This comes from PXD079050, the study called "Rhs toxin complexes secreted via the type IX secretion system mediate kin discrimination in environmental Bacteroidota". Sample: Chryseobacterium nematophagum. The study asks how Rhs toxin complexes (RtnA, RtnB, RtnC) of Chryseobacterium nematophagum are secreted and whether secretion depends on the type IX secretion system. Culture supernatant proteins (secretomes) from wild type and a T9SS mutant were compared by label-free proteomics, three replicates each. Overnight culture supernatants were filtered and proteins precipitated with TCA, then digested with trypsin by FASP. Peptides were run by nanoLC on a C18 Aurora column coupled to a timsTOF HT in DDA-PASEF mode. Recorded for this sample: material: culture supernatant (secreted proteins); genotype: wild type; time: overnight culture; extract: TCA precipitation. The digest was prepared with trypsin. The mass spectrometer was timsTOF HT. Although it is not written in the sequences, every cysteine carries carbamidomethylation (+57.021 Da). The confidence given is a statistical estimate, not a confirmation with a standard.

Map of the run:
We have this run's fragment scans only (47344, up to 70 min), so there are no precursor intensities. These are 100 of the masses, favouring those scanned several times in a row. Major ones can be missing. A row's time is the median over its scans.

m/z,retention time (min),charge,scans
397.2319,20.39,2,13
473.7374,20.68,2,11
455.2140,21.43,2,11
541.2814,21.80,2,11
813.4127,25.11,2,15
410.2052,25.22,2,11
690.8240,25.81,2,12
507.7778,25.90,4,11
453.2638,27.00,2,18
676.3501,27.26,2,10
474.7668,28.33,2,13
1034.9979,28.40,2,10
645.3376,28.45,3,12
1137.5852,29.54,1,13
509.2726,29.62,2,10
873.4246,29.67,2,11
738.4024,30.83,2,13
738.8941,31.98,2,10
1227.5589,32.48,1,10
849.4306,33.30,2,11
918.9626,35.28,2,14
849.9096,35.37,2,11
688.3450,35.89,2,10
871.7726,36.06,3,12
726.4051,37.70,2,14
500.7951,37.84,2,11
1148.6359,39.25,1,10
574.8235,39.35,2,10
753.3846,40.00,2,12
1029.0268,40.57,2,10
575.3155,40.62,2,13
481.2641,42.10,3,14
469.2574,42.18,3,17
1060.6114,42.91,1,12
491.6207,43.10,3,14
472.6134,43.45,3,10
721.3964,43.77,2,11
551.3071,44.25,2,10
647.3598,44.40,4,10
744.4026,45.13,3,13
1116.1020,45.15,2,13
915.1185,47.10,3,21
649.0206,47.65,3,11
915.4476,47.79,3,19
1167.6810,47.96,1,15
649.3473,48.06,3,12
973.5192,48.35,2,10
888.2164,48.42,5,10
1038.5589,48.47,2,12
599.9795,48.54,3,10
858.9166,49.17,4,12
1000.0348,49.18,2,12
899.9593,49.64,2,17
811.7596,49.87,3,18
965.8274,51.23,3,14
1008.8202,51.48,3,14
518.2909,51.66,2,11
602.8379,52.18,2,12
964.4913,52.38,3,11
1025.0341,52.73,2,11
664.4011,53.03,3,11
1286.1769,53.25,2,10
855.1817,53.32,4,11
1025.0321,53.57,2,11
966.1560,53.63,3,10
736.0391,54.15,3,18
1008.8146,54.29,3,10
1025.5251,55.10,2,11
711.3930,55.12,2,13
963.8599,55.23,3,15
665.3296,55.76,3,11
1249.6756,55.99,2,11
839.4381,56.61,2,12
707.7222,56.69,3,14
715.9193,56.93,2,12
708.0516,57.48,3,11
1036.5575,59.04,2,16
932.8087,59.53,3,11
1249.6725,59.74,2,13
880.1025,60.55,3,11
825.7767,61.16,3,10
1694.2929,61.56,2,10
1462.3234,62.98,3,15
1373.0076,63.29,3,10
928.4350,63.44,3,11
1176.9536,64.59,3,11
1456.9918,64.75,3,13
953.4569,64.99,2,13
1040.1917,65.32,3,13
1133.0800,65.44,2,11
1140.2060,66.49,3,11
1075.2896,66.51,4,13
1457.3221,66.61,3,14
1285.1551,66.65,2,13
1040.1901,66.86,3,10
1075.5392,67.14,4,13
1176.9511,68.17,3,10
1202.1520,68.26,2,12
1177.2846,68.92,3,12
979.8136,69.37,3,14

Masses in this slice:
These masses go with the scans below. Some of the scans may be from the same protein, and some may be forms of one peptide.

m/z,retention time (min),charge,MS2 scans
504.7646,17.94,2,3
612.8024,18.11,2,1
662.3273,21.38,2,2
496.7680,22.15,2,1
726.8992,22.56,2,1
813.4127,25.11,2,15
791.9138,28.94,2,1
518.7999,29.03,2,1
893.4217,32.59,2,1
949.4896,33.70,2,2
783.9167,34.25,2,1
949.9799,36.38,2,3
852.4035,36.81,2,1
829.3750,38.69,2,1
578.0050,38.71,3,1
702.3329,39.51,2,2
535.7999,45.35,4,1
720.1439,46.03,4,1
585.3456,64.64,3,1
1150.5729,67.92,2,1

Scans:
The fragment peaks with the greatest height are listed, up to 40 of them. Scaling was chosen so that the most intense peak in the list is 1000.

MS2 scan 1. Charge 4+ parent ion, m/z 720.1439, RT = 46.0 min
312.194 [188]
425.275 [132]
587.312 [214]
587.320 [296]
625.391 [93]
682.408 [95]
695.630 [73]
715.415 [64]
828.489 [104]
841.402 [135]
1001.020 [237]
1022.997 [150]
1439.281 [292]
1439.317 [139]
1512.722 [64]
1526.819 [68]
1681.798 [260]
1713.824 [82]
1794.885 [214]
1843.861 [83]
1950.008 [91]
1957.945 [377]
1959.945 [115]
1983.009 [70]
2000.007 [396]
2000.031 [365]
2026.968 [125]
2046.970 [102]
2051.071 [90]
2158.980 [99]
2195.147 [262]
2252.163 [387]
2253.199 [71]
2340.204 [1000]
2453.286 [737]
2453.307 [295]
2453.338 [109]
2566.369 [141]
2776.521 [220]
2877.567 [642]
Labelled peaks: b3 at 312.194; b4 at 425.275; y5 at 587.312; b6 at 625.391; b7 at 682.408; y6 at 715.415; y7 at 828.489; prec 2+ at 1439.281; y17-NH3 at 1983.009; y17 at 2000.031; y20 at 2253.199; y21 at 2340.204; y22 at 2453.286; y23 at 2566.369; y25 at 2776.521; prec at 2877.567
Suggested sequence: TPLIISGPVPQGDRQEFDVLKPSIDR, highly likely
Source protein: Protein translocase subunit SecA (secA, A0A3M7TCD5)

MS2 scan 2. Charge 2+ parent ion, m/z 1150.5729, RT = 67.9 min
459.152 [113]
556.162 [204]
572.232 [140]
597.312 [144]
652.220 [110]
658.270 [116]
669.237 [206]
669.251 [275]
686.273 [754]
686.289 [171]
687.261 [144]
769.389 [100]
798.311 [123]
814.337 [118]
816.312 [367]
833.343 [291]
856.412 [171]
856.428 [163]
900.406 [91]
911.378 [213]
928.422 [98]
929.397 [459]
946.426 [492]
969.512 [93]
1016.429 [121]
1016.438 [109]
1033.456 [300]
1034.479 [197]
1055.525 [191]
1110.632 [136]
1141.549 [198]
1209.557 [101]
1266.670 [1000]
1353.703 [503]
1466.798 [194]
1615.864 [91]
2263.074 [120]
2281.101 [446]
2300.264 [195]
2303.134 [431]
Labelled peaks: b4 at 459.152; b5-NH3 at 556.162; y5 at 597.312; b6-NH3 at 669.251; b6 at 686.273; y7 at 769.389; b7-NH3 at 816.312; b7 at 833.343; y8 at 856.428; b8-H2O at 928.422; b8-NH3 at 929.397; b8 at 946.426; y9 at 969.512; b9-NH3 at 1016.429; b9 at 1033.456; prec-NH3 2+ at 1141.549; y12 at 1266.670; y13 at 1353.703; y14 at 1466.798
Suggested sequence: N(deam)NNDNIFLSPLSISTAFAMTK isolated at M+1, more likely than not; else NNNDN(deam)IFLSPLSISTAFAMTK isolated at M+1, less likely
Source protein: Antithrombin-III (SERPINC1, P41361, Bos taurus), a common contaminant

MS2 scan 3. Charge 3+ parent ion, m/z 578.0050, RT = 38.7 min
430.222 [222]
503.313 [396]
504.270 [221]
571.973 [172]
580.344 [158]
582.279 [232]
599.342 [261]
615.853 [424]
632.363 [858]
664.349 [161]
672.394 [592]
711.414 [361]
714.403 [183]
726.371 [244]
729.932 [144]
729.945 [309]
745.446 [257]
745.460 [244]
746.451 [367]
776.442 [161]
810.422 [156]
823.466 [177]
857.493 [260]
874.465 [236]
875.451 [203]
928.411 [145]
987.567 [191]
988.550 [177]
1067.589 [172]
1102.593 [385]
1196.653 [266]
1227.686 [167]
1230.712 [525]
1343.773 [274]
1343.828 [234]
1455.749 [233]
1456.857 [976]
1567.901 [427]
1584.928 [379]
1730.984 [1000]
Labelled peaks: y4 at 503.313; y10 2+ at 615.853; y5 at 632.363; y11 2+ at 672.394; y6 at 745.446; b7 at 874.465; b8 at 987.567; y9 at 1102.593; y10 at 1230.712; y11 at 1343.773; b12 at 1456.857; b13-H2O at 1567.901; y13 at 1584.928
Suggested sequence: FQIIKDELLEVKEK, almost certain
Source protein: DNA gyrase subunit A (gyrA, A0A3M7TGV9)

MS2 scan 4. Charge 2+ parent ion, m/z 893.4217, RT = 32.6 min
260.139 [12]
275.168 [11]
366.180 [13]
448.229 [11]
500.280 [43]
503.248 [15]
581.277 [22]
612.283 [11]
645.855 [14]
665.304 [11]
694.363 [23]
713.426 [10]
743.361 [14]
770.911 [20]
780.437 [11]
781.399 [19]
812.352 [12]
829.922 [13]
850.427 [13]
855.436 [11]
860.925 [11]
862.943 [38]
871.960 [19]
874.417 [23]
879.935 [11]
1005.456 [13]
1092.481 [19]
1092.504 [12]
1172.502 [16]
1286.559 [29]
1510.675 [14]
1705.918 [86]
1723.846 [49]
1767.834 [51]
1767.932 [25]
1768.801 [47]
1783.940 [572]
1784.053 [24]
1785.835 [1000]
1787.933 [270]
Labelled peaks: b2 at 260.139; y2 at 275.168; y4 at 500.280; b5 at 581.277; b6 at 694.363; y6 at 743.361; b7 at 781.399; y7 at 874.417; y8 at 1005.456; y9 at 1092.481; b10 at 1172.502; b11 at 1286.559; prec at 1785.835
Suggested sequence: KMAYSLSMMENPQQK, highly likely
Source protein: Tetratricopeptide repeat protein (D1632_02205, A0A3M7LGY9)

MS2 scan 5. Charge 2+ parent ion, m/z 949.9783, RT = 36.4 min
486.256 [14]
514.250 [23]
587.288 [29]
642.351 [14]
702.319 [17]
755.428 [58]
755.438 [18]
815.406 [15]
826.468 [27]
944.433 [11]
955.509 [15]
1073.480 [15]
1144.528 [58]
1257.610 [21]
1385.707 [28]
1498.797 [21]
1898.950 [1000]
Labelled peaks: a5 at 486.256; b5 at 514.250; y5 at 587.288; b6 at 642.351; y6 at 702.319; b7 at 755.428; y7 at 815.406; b8 at 826.468; y8 at 944.433; b9 at 955.509; y9 at 1073.480; y10 at 1144.528; y11 at 1257.610; y12 at 1385.707; y13 at 1498.797; prec at 1898.950
Suggested sequence: AAEELKIAEQ(deam)LDSNNPR, almost certain
Source protein: Tetratricopeptide repeat protein (D1632_02205, A0A3M7LGY9)

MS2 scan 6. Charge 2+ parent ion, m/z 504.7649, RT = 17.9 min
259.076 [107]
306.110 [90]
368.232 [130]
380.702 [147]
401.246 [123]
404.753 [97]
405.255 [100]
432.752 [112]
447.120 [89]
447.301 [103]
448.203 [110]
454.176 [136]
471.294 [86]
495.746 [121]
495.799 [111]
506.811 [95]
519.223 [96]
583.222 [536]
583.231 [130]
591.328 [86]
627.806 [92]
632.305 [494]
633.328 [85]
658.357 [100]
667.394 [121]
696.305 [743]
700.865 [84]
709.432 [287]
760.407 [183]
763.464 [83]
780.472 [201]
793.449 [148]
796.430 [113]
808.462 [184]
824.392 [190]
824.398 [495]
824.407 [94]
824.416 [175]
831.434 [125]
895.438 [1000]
Labelled peaks: y3 at 454.176; y4-CH4SO at 519.223; y4 at 583.222; y5-CH4SO at 632.305; y5 at 696.305; y6 at 824.398; y7-CH4SO at 831.434; y7 at 895.438
Suggested sequence: IAKLEM(ox)CK, almost certain
Source protein: Tetratricopeptide repeat protein (D1632_02205, A0A3M7LGY9)

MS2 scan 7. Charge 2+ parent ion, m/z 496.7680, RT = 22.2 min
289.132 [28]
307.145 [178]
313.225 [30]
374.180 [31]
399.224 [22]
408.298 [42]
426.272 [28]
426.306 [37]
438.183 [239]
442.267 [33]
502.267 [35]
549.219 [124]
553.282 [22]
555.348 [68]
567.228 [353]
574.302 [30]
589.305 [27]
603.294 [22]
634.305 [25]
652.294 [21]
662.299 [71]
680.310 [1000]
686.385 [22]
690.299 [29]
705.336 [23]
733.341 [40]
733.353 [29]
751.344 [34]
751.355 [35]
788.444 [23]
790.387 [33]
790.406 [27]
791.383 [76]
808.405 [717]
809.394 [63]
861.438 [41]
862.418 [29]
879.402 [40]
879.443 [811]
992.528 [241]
Compared with scan 6, this peptide measures about 15.99 Da lighter. Shifted by that mass: that scan's y3 to 438.183, y4 to 567.228, y5 to 680.310, y6 to 808.405, y7 to 879.443.
Labelled peaks: y2-H2O at 289.132; y2 at 307.145; b3 at 313.225; b4-H2O at 408.298; b4 at 426.306; y3 at 438.183; internal AKLE at 442.267; internal KLEM at 502.267; y4-H2O at 549.219; b5 at 555.348; y4 at 567.228; y5-H2O at 662.299; y5 at 680.310; b6 at 686.385; y6-H2O at 790.387; y6-NH3 at 791.383; y6 at 808.405; y7-H2O at 861.438; y7-NH3 at 862.418; y7 at 879.443; prec at 992.528
Suggested sequence: IAKLEMCK, almost certain
Source protein: Tetratricopeptide repeat protein (D1632_02205, A0A3M7LGY9)

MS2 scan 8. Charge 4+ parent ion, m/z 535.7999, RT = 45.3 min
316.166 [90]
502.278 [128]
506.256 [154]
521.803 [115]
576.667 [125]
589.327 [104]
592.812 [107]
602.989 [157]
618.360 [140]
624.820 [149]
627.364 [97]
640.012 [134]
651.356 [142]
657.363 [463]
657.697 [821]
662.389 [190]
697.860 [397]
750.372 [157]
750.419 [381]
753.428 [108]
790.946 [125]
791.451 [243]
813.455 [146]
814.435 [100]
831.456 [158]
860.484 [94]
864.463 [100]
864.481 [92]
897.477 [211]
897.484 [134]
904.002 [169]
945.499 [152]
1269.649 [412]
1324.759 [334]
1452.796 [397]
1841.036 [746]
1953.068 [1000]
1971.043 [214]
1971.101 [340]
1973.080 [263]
Labelled peaks: b13 3+ at 502.278; y5-H2O at 618.360; y16 3+ at 657.363; y16 3+ iso1 at 657.697; y6 at 750.419; y13 2+ at 790.946; y14 2+ at 864.481; y7 at 897.484; y12 at 1452.796; y15 at 1841.036; y16-NH3 at 1953.068
Suggested sequence: GIELFKEALNKFNTYKPK, highly likely
Source protein: Tetratricopeptide repeat protein (D1632_02205, A0A3M7LGY9)

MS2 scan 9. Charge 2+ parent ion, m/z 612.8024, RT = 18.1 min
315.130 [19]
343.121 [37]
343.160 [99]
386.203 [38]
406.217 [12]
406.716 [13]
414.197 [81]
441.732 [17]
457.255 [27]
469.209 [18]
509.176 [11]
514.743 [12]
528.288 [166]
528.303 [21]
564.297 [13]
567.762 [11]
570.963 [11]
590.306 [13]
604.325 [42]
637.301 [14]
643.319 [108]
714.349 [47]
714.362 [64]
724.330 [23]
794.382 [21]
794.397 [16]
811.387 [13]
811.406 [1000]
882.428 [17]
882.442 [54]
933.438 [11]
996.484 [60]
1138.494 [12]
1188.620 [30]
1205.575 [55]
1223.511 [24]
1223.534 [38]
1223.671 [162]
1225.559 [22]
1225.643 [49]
Labelled peaks: b3 at 343.160; a4 at 386.203; y3 at 406.217; b4 at 414.197; y6-NH3 at 794.382; y6 at 811.406; y7 at 882.442; y8 at 996.484
Suggested sequence: DLNAYIQ(deam)CVK, about even
Source protein: Uncharacterized protein (D1631_15125, A0A3M7THW9), if the peptide is right

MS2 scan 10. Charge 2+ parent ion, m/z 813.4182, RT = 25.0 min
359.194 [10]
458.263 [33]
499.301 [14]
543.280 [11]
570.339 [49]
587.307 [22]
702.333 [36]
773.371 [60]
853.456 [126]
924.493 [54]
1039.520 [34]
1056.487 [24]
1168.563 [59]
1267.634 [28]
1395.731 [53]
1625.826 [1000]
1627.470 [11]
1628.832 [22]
Labelled peaks: -
Suggested sequence: no reliable match
Part of the spectrum fits: TEKVENAPADAPNIR [z=2] - b3 at 359.194; b4 at 458.263; y4 at 499.301; y5 at 570.339; b5 at 587.307; y8 at 853.456; y9 at 924.493

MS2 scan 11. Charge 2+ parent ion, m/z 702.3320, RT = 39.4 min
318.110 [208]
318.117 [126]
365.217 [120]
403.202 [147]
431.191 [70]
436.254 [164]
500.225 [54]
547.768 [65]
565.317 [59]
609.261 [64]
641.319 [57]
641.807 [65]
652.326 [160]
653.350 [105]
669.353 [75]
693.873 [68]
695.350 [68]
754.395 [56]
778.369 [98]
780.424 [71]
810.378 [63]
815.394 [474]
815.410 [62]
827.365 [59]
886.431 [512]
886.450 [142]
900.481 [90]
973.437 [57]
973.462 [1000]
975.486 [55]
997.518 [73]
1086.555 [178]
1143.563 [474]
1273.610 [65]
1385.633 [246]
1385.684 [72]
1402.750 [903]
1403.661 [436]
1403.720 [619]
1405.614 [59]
Labelled peaks: b3 at 318.110; y3 at 365.217; a4 at 403.202; b4 at 431.191; y4 at 436.254; b5-H2O at 500.225; y6 at 652.326; y7 at 815.394; y8 at 886.431; y9 at 973.462; y10 at 1086.555; y11 at 1143.563
Suggested sequence: MEGLSAYSEAAFK, almost certain
Source protein: Tetratricopeptide repeat protein (D1632_02205, A0A3M7LGY9)

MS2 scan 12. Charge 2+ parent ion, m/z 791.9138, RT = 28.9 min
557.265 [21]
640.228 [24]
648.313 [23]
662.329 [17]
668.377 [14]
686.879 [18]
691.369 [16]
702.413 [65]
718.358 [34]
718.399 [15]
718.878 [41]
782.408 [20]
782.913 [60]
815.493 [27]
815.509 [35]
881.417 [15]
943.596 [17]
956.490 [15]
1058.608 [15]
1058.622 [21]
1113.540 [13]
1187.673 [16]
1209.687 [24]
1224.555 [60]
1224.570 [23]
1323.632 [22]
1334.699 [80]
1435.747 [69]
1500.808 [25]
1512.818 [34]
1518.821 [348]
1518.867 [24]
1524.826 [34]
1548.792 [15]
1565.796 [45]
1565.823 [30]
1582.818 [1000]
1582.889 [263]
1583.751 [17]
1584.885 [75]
Labelled peaks: b5 at 640.228; y6 at 702.413; prec-H2O 2+ at 782.913; y7 at 815.493; b7 at 881.417; y8 at 943.596; y9 at 1058.622; y10 at 1187.673; b10 at 1224.555; b11 at 1323.632; y11 at 1334.699; y12 at 1435.747; prec at 1582.818
Suggested sequence: FTM(ox)EDKLSQQVIK, almost certain
Source protein: Valine--tRNA ligase (valS, A0A3M7L923)

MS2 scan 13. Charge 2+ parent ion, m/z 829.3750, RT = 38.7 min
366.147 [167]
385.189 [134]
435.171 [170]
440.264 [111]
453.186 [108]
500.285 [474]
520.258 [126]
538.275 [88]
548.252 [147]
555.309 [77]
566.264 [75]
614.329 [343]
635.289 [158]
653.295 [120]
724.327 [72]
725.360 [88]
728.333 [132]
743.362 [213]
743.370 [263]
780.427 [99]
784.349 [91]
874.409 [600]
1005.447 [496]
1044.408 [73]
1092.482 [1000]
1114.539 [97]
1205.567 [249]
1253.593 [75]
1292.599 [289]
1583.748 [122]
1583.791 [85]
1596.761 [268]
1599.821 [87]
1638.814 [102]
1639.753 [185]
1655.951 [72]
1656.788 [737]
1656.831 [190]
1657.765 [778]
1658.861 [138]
Against scan 4, the neutral mass is about 128.09 Da lighter. Shared peaks include scan 4's y4, y6, y7, y8 and y9. Moved by the same mass: scan 4's b5 to 453.186 (b4 here), b6 to 566.264 (b5 here), b7 to 653.295 (b6 here), b10 to 1044.408 (b9 here).
Labelled peaks: b3 at 366.147; b4-H2O at 435.171; b4 at 453.186; y4 at 500.285; b5-H2O at 548.252; b5 at 566.264; y5 at 614.329; b6-H2O at 635.289; b6 at 653.295; y6-H2O at 725.360; y12 2+ at 728.333; y6 at 743.370; y7 at 874.409; y8 at 1005.447; b9 at 1044.408; y9 at 1092.482; y10 at 1205.567; y11 at 1292.599
Suggested sequence: MAYSLSMMENPQQK, almost certain
Source protein: Tetratricopeptide repeat protein (D1632_02205, A0A3M7LGY9)

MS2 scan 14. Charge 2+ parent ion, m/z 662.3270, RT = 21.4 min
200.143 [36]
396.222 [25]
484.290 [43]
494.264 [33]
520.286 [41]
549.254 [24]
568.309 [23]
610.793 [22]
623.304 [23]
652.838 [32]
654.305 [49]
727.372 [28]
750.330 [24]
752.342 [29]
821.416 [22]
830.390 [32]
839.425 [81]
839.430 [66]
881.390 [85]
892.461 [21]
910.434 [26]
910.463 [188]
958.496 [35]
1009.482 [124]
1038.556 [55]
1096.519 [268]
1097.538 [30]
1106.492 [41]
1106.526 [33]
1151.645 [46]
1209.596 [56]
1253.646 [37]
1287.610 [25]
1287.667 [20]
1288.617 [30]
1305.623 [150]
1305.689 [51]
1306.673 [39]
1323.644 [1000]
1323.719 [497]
Labelled peaks: a2 at 200.143; y4 at 494.264; y5 at 623.304; y6 at 752.342; b7 at 830.390; y7 at 881.390; y8 at 1009.482; y9 at 1096.519; b9 at 1106.492; y10 at 1209.596; prec at 1323.644
Suggested sequence: NLSKEEEFEAK, almost certain
Source protein: Protein translocase subunit SecA (secA, A0A3M7TCD5)

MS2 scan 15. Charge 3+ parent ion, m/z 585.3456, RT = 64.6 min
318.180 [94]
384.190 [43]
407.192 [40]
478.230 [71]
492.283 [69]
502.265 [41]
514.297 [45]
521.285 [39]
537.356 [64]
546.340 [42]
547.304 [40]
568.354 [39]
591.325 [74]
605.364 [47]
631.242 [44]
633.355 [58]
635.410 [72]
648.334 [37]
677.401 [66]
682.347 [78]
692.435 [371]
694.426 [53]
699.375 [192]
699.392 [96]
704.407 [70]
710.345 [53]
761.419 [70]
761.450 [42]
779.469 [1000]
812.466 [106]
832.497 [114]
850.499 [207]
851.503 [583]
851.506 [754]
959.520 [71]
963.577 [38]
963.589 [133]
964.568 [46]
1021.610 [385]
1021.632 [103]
Labelled peaks: y3-NH3 at 384.190; y4 at 514.297; y11-NH3 2+ at 633.355; y6-NH3 at 682.347; y6 at 699.375; y14-H2O 2+ at 761.450; y7 at 812.466; y8 at 959.520
Suggested sequence: TLVGTLPIFLNALPER, highly likely
Source protein: Protein translocase subunit SecA (secA, A0A3M7TCD5)
Further peaks fit a co-eluting peptide: FGIASGVYLLK [z=2] - b3 at 318.180; y5 at 635.410; y6 at 692.435; y7 at 779.469; y8 at 850.499; y9 at 963.589

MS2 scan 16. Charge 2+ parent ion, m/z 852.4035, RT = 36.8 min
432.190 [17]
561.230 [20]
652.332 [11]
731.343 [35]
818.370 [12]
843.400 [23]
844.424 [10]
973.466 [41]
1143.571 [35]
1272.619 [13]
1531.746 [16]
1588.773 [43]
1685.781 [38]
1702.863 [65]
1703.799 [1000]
Relative to scan 11, this peptide measures about 300.14 Da heavier. The peaks in common include that scan's y6, y9 and y11. Moved by the same mass: scan 11's b4 to 731.343 (b7 here).
Labelled peaks: b4 at 432.190; b5 at 561.230; y6 at 652.332; b7 at 731.343; b8 at 818.370; prec-H2O 2+ at 843.400; y9 at 973.466; y11 at 1143.571; y12 at 1272.619; y14 at 1531.746; y15 at 1588.773; prec at 1703.799
Suggested sequence: DGKMEGLSAYSEAAFK, highly likely
Source protein: Tetratricopeptide repeat protein (D1632_02205, A0A3M7LGY9)

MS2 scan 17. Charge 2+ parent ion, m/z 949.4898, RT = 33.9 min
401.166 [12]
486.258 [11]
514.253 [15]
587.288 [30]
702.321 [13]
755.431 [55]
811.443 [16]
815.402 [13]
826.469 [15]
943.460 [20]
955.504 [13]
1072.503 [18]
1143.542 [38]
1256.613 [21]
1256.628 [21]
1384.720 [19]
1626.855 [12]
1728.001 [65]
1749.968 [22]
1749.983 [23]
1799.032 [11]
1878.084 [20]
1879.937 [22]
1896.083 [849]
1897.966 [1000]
Relative to scan 5, the neutral mass is about 0.98 Da lighter. Shared peaks include that scan's b5, b7, b8, b9, y5, y6 and y7. Shifted by that mass: that scan's y8 to 943.460, y9 to 1072.503, y10 to 1143.542, y11 to 1256.628, y12 to 1384.720.
Labelled peaks: b4 at 401.166; a5 at 486.258; b5 at 514.253; y5 at 587.288; y6 at 702.321; b7 at 755.431; y7 at 815.402; b8 at 826.469; y8 at 943.460; b9 at 955.504; y9 at 1072.503; y10 at 1143.542; y11 at 1256.628; y12 at 1384.720; y14 at 1626.855; prec at 1897.966
Suggested sequence: AAEELKIAEQLDSNNPR, highly likely
Source protein: Tetratricopeptide repeat protein (D1632_02205, A0A3M7LGY9)

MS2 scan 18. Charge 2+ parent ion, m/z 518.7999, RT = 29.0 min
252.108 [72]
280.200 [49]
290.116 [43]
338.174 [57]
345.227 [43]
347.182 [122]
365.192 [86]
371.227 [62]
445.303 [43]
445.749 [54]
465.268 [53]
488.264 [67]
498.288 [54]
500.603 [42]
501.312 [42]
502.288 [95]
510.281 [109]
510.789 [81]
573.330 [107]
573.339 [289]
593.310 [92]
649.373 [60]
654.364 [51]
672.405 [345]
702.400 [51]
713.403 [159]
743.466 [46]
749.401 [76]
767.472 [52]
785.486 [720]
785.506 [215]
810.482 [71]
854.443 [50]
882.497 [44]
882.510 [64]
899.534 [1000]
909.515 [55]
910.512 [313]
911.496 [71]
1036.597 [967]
Labelled peaks: b3-H2O at 347.182; b3 at 365.192; b8 2+ at 445.749; prec-NH3 2+ at 510.281; y6 at 672.405; prec at 1036.597
Suggested sequence: VQHQVLNAK, highly likely
Source protein: Protein translocase subunit SecA (secA, A0A3M7TCD5)

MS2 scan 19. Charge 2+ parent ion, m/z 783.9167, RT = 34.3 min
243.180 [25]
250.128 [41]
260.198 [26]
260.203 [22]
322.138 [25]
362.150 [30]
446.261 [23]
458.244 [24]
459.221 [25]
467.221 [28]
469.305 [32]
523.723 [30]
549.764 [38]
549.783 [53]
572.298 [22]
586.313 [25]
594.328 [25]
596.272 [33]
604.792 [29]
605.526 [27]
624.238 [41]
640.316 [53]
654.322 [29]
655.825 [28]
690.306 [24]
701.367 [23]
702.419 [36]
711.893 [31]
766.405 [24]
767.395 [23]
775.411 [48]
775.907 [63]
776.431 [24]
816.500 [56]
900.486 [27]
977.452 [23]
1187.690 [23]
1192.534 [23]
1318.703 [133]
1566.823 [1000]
Compared with scan 12, this peptide measures about 15.99 Da lighter. The peaks in common include that scan's y6. Shifted by that mass: that scan's b5 to 624.238, y11 to 1318.703.
Labelled peaks: y2 at 260.198; b10-NH3 2+ at 596.272; b10 2+ at 604.792; b5 at 624.238; b11 2+ at 654.322; y6 at 702.419; prec-NH3 2+ at 775.411; prec-NH3 2+ iso1 at 775.907; y11 at 1318.703; prec at 1566.823
Suggested sequence: FTMEDKLSQQVIK, almost certain
Source protein: Valine--tRNA ligase (valS, A0A3M7L923)

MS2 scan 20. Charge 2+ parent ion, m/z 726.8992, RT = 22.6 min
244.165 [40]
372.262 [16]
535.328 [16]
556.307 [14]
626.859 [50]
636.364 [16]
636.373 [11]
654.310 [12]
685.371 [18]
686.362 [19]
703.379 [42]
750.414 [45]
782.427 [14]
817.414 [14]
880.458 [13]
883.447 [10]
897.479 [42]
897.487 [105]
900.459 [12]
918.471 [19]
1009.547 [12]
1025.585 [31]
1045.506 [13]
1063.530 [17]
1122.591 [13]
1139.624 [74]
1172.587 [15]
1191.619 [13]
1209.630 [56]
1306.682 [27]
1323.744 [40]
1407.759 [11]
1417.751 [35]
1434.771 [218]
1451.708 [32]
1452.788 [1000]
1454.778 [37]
Labelled peaks: y2 at 244.165; y3 at 372.262; y4 at 535.328; b5 at 556.307; y10 2+ at 626.859; y5 at 636.373; b6-H2O at 685.371; b6 at 703.379; y6 at 750.414; y7-NH3 at 880.458; y7 at 897.479; b8-H2O at 900.459; b8 at 918.471; y8 at 1025.585; b9-H2O at 1063.530; y9-NH3 at 1122.591; y9 at 1139.624; b10-H2O at 1191.619; b10 at 1209.630; b11 at 1306.682; y11 at 1323.744; prec at 1452.788
Suggested sequence: EALNKFNTYKPK, almost certain
Source protein: Tetratricopeptide repeat protein (D1632_02205, A0A3M7LGY9)

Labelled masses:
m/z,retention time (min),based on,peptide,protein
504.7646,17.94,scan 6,IAKLEM(ox)CK,Tetratricopeptide repeat protein (A0A3M7LGY9)
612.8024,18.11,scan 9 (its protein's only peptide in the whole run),DLNAYIQ(deam)CVK (uncertain),"Uncharacterized protein (A0A3M7THW9), if the peptide is right (rests on one peptide)"
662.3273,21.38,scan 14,NLSKEEEFEAK,secA
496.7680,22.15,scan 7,IAKLEMCK,Tetratricopeptide repeat protein (A0A3M7LGY9)
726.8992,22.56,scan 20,EALNKFNTYKPK,Tetratricopeptide repeat protein (A0A3M7LGY9)
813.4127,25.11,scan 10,not assigned,-
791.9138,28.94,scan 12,FTM(ox)EDKLSQQVIK,valS
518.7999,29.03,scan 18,VQHQVLNAK,secA
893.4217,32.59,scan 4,KMAYSLSMMENPQQK,Tetratricopeptide repeat protein (A0A3M7LGY9)
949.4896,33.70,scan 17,AAEELKIAEQLDSNNPR,Tetratricopeptide repeat protein (A0A3M7LGY9)
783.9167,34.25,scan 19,FTMEDKLSQQVIK,valS
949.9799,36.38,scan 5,AAEELKIAEQ(deam)LDSNNPR,Tetratricopeptide repeat protein (A0A3M7LGY9)
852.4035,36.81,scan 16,DGKMEGLSAYSEAAFK,Tetratricopeptide repeat protein (A0A3M7LGY9)
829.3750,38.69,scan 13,MAYSLSMMENPQQK,Tetratricopeptide repeat protein (A0A3M7LGY9)
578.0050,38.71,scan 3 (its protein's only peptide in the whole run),FQIIKDELLEVKEK,gyrA (rests on one peptide)
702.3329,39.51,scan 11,MEGLSAYSEAAFK,Tetratricopeptide repeat protein (A0A3M7LGY9)
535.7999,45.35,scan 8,GIELFKEALNKFNTYKPK,Tetratricopeptide repeat protein (A0A3M7LGY9)
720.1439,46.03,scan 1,TPLIISGPVPQGDRQEFDVLKPSIDR,secA
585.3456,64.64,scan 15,TLVGTLPIFLNALPER,secA
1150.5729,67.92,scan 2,N(deam)NNDNIFLSPLSISTAFAMTK isolated at M+1 (uncertain),"SERPINC1 of Bos taurus, a contaminant"

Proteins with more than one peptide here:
- Scans 1, 14, 15 and 18: 4 peptides of Protein translocase subunit SecA (secA, A0A3M7TCD5). These scans cover residues 200-215, 313-338, 465-475 and 656-664 of its 1024 residues.
- Scans 4, 5, 6, 7, 8, 11, 13, 16, 17 and 20: 8 peptides of Tetratricopeptide repeat protein (D1632_02205, A0A3M7LGY9). These scans cover residues 31-38, 81-96, 117-131, 139-155 and 178-195 of its 216 residues.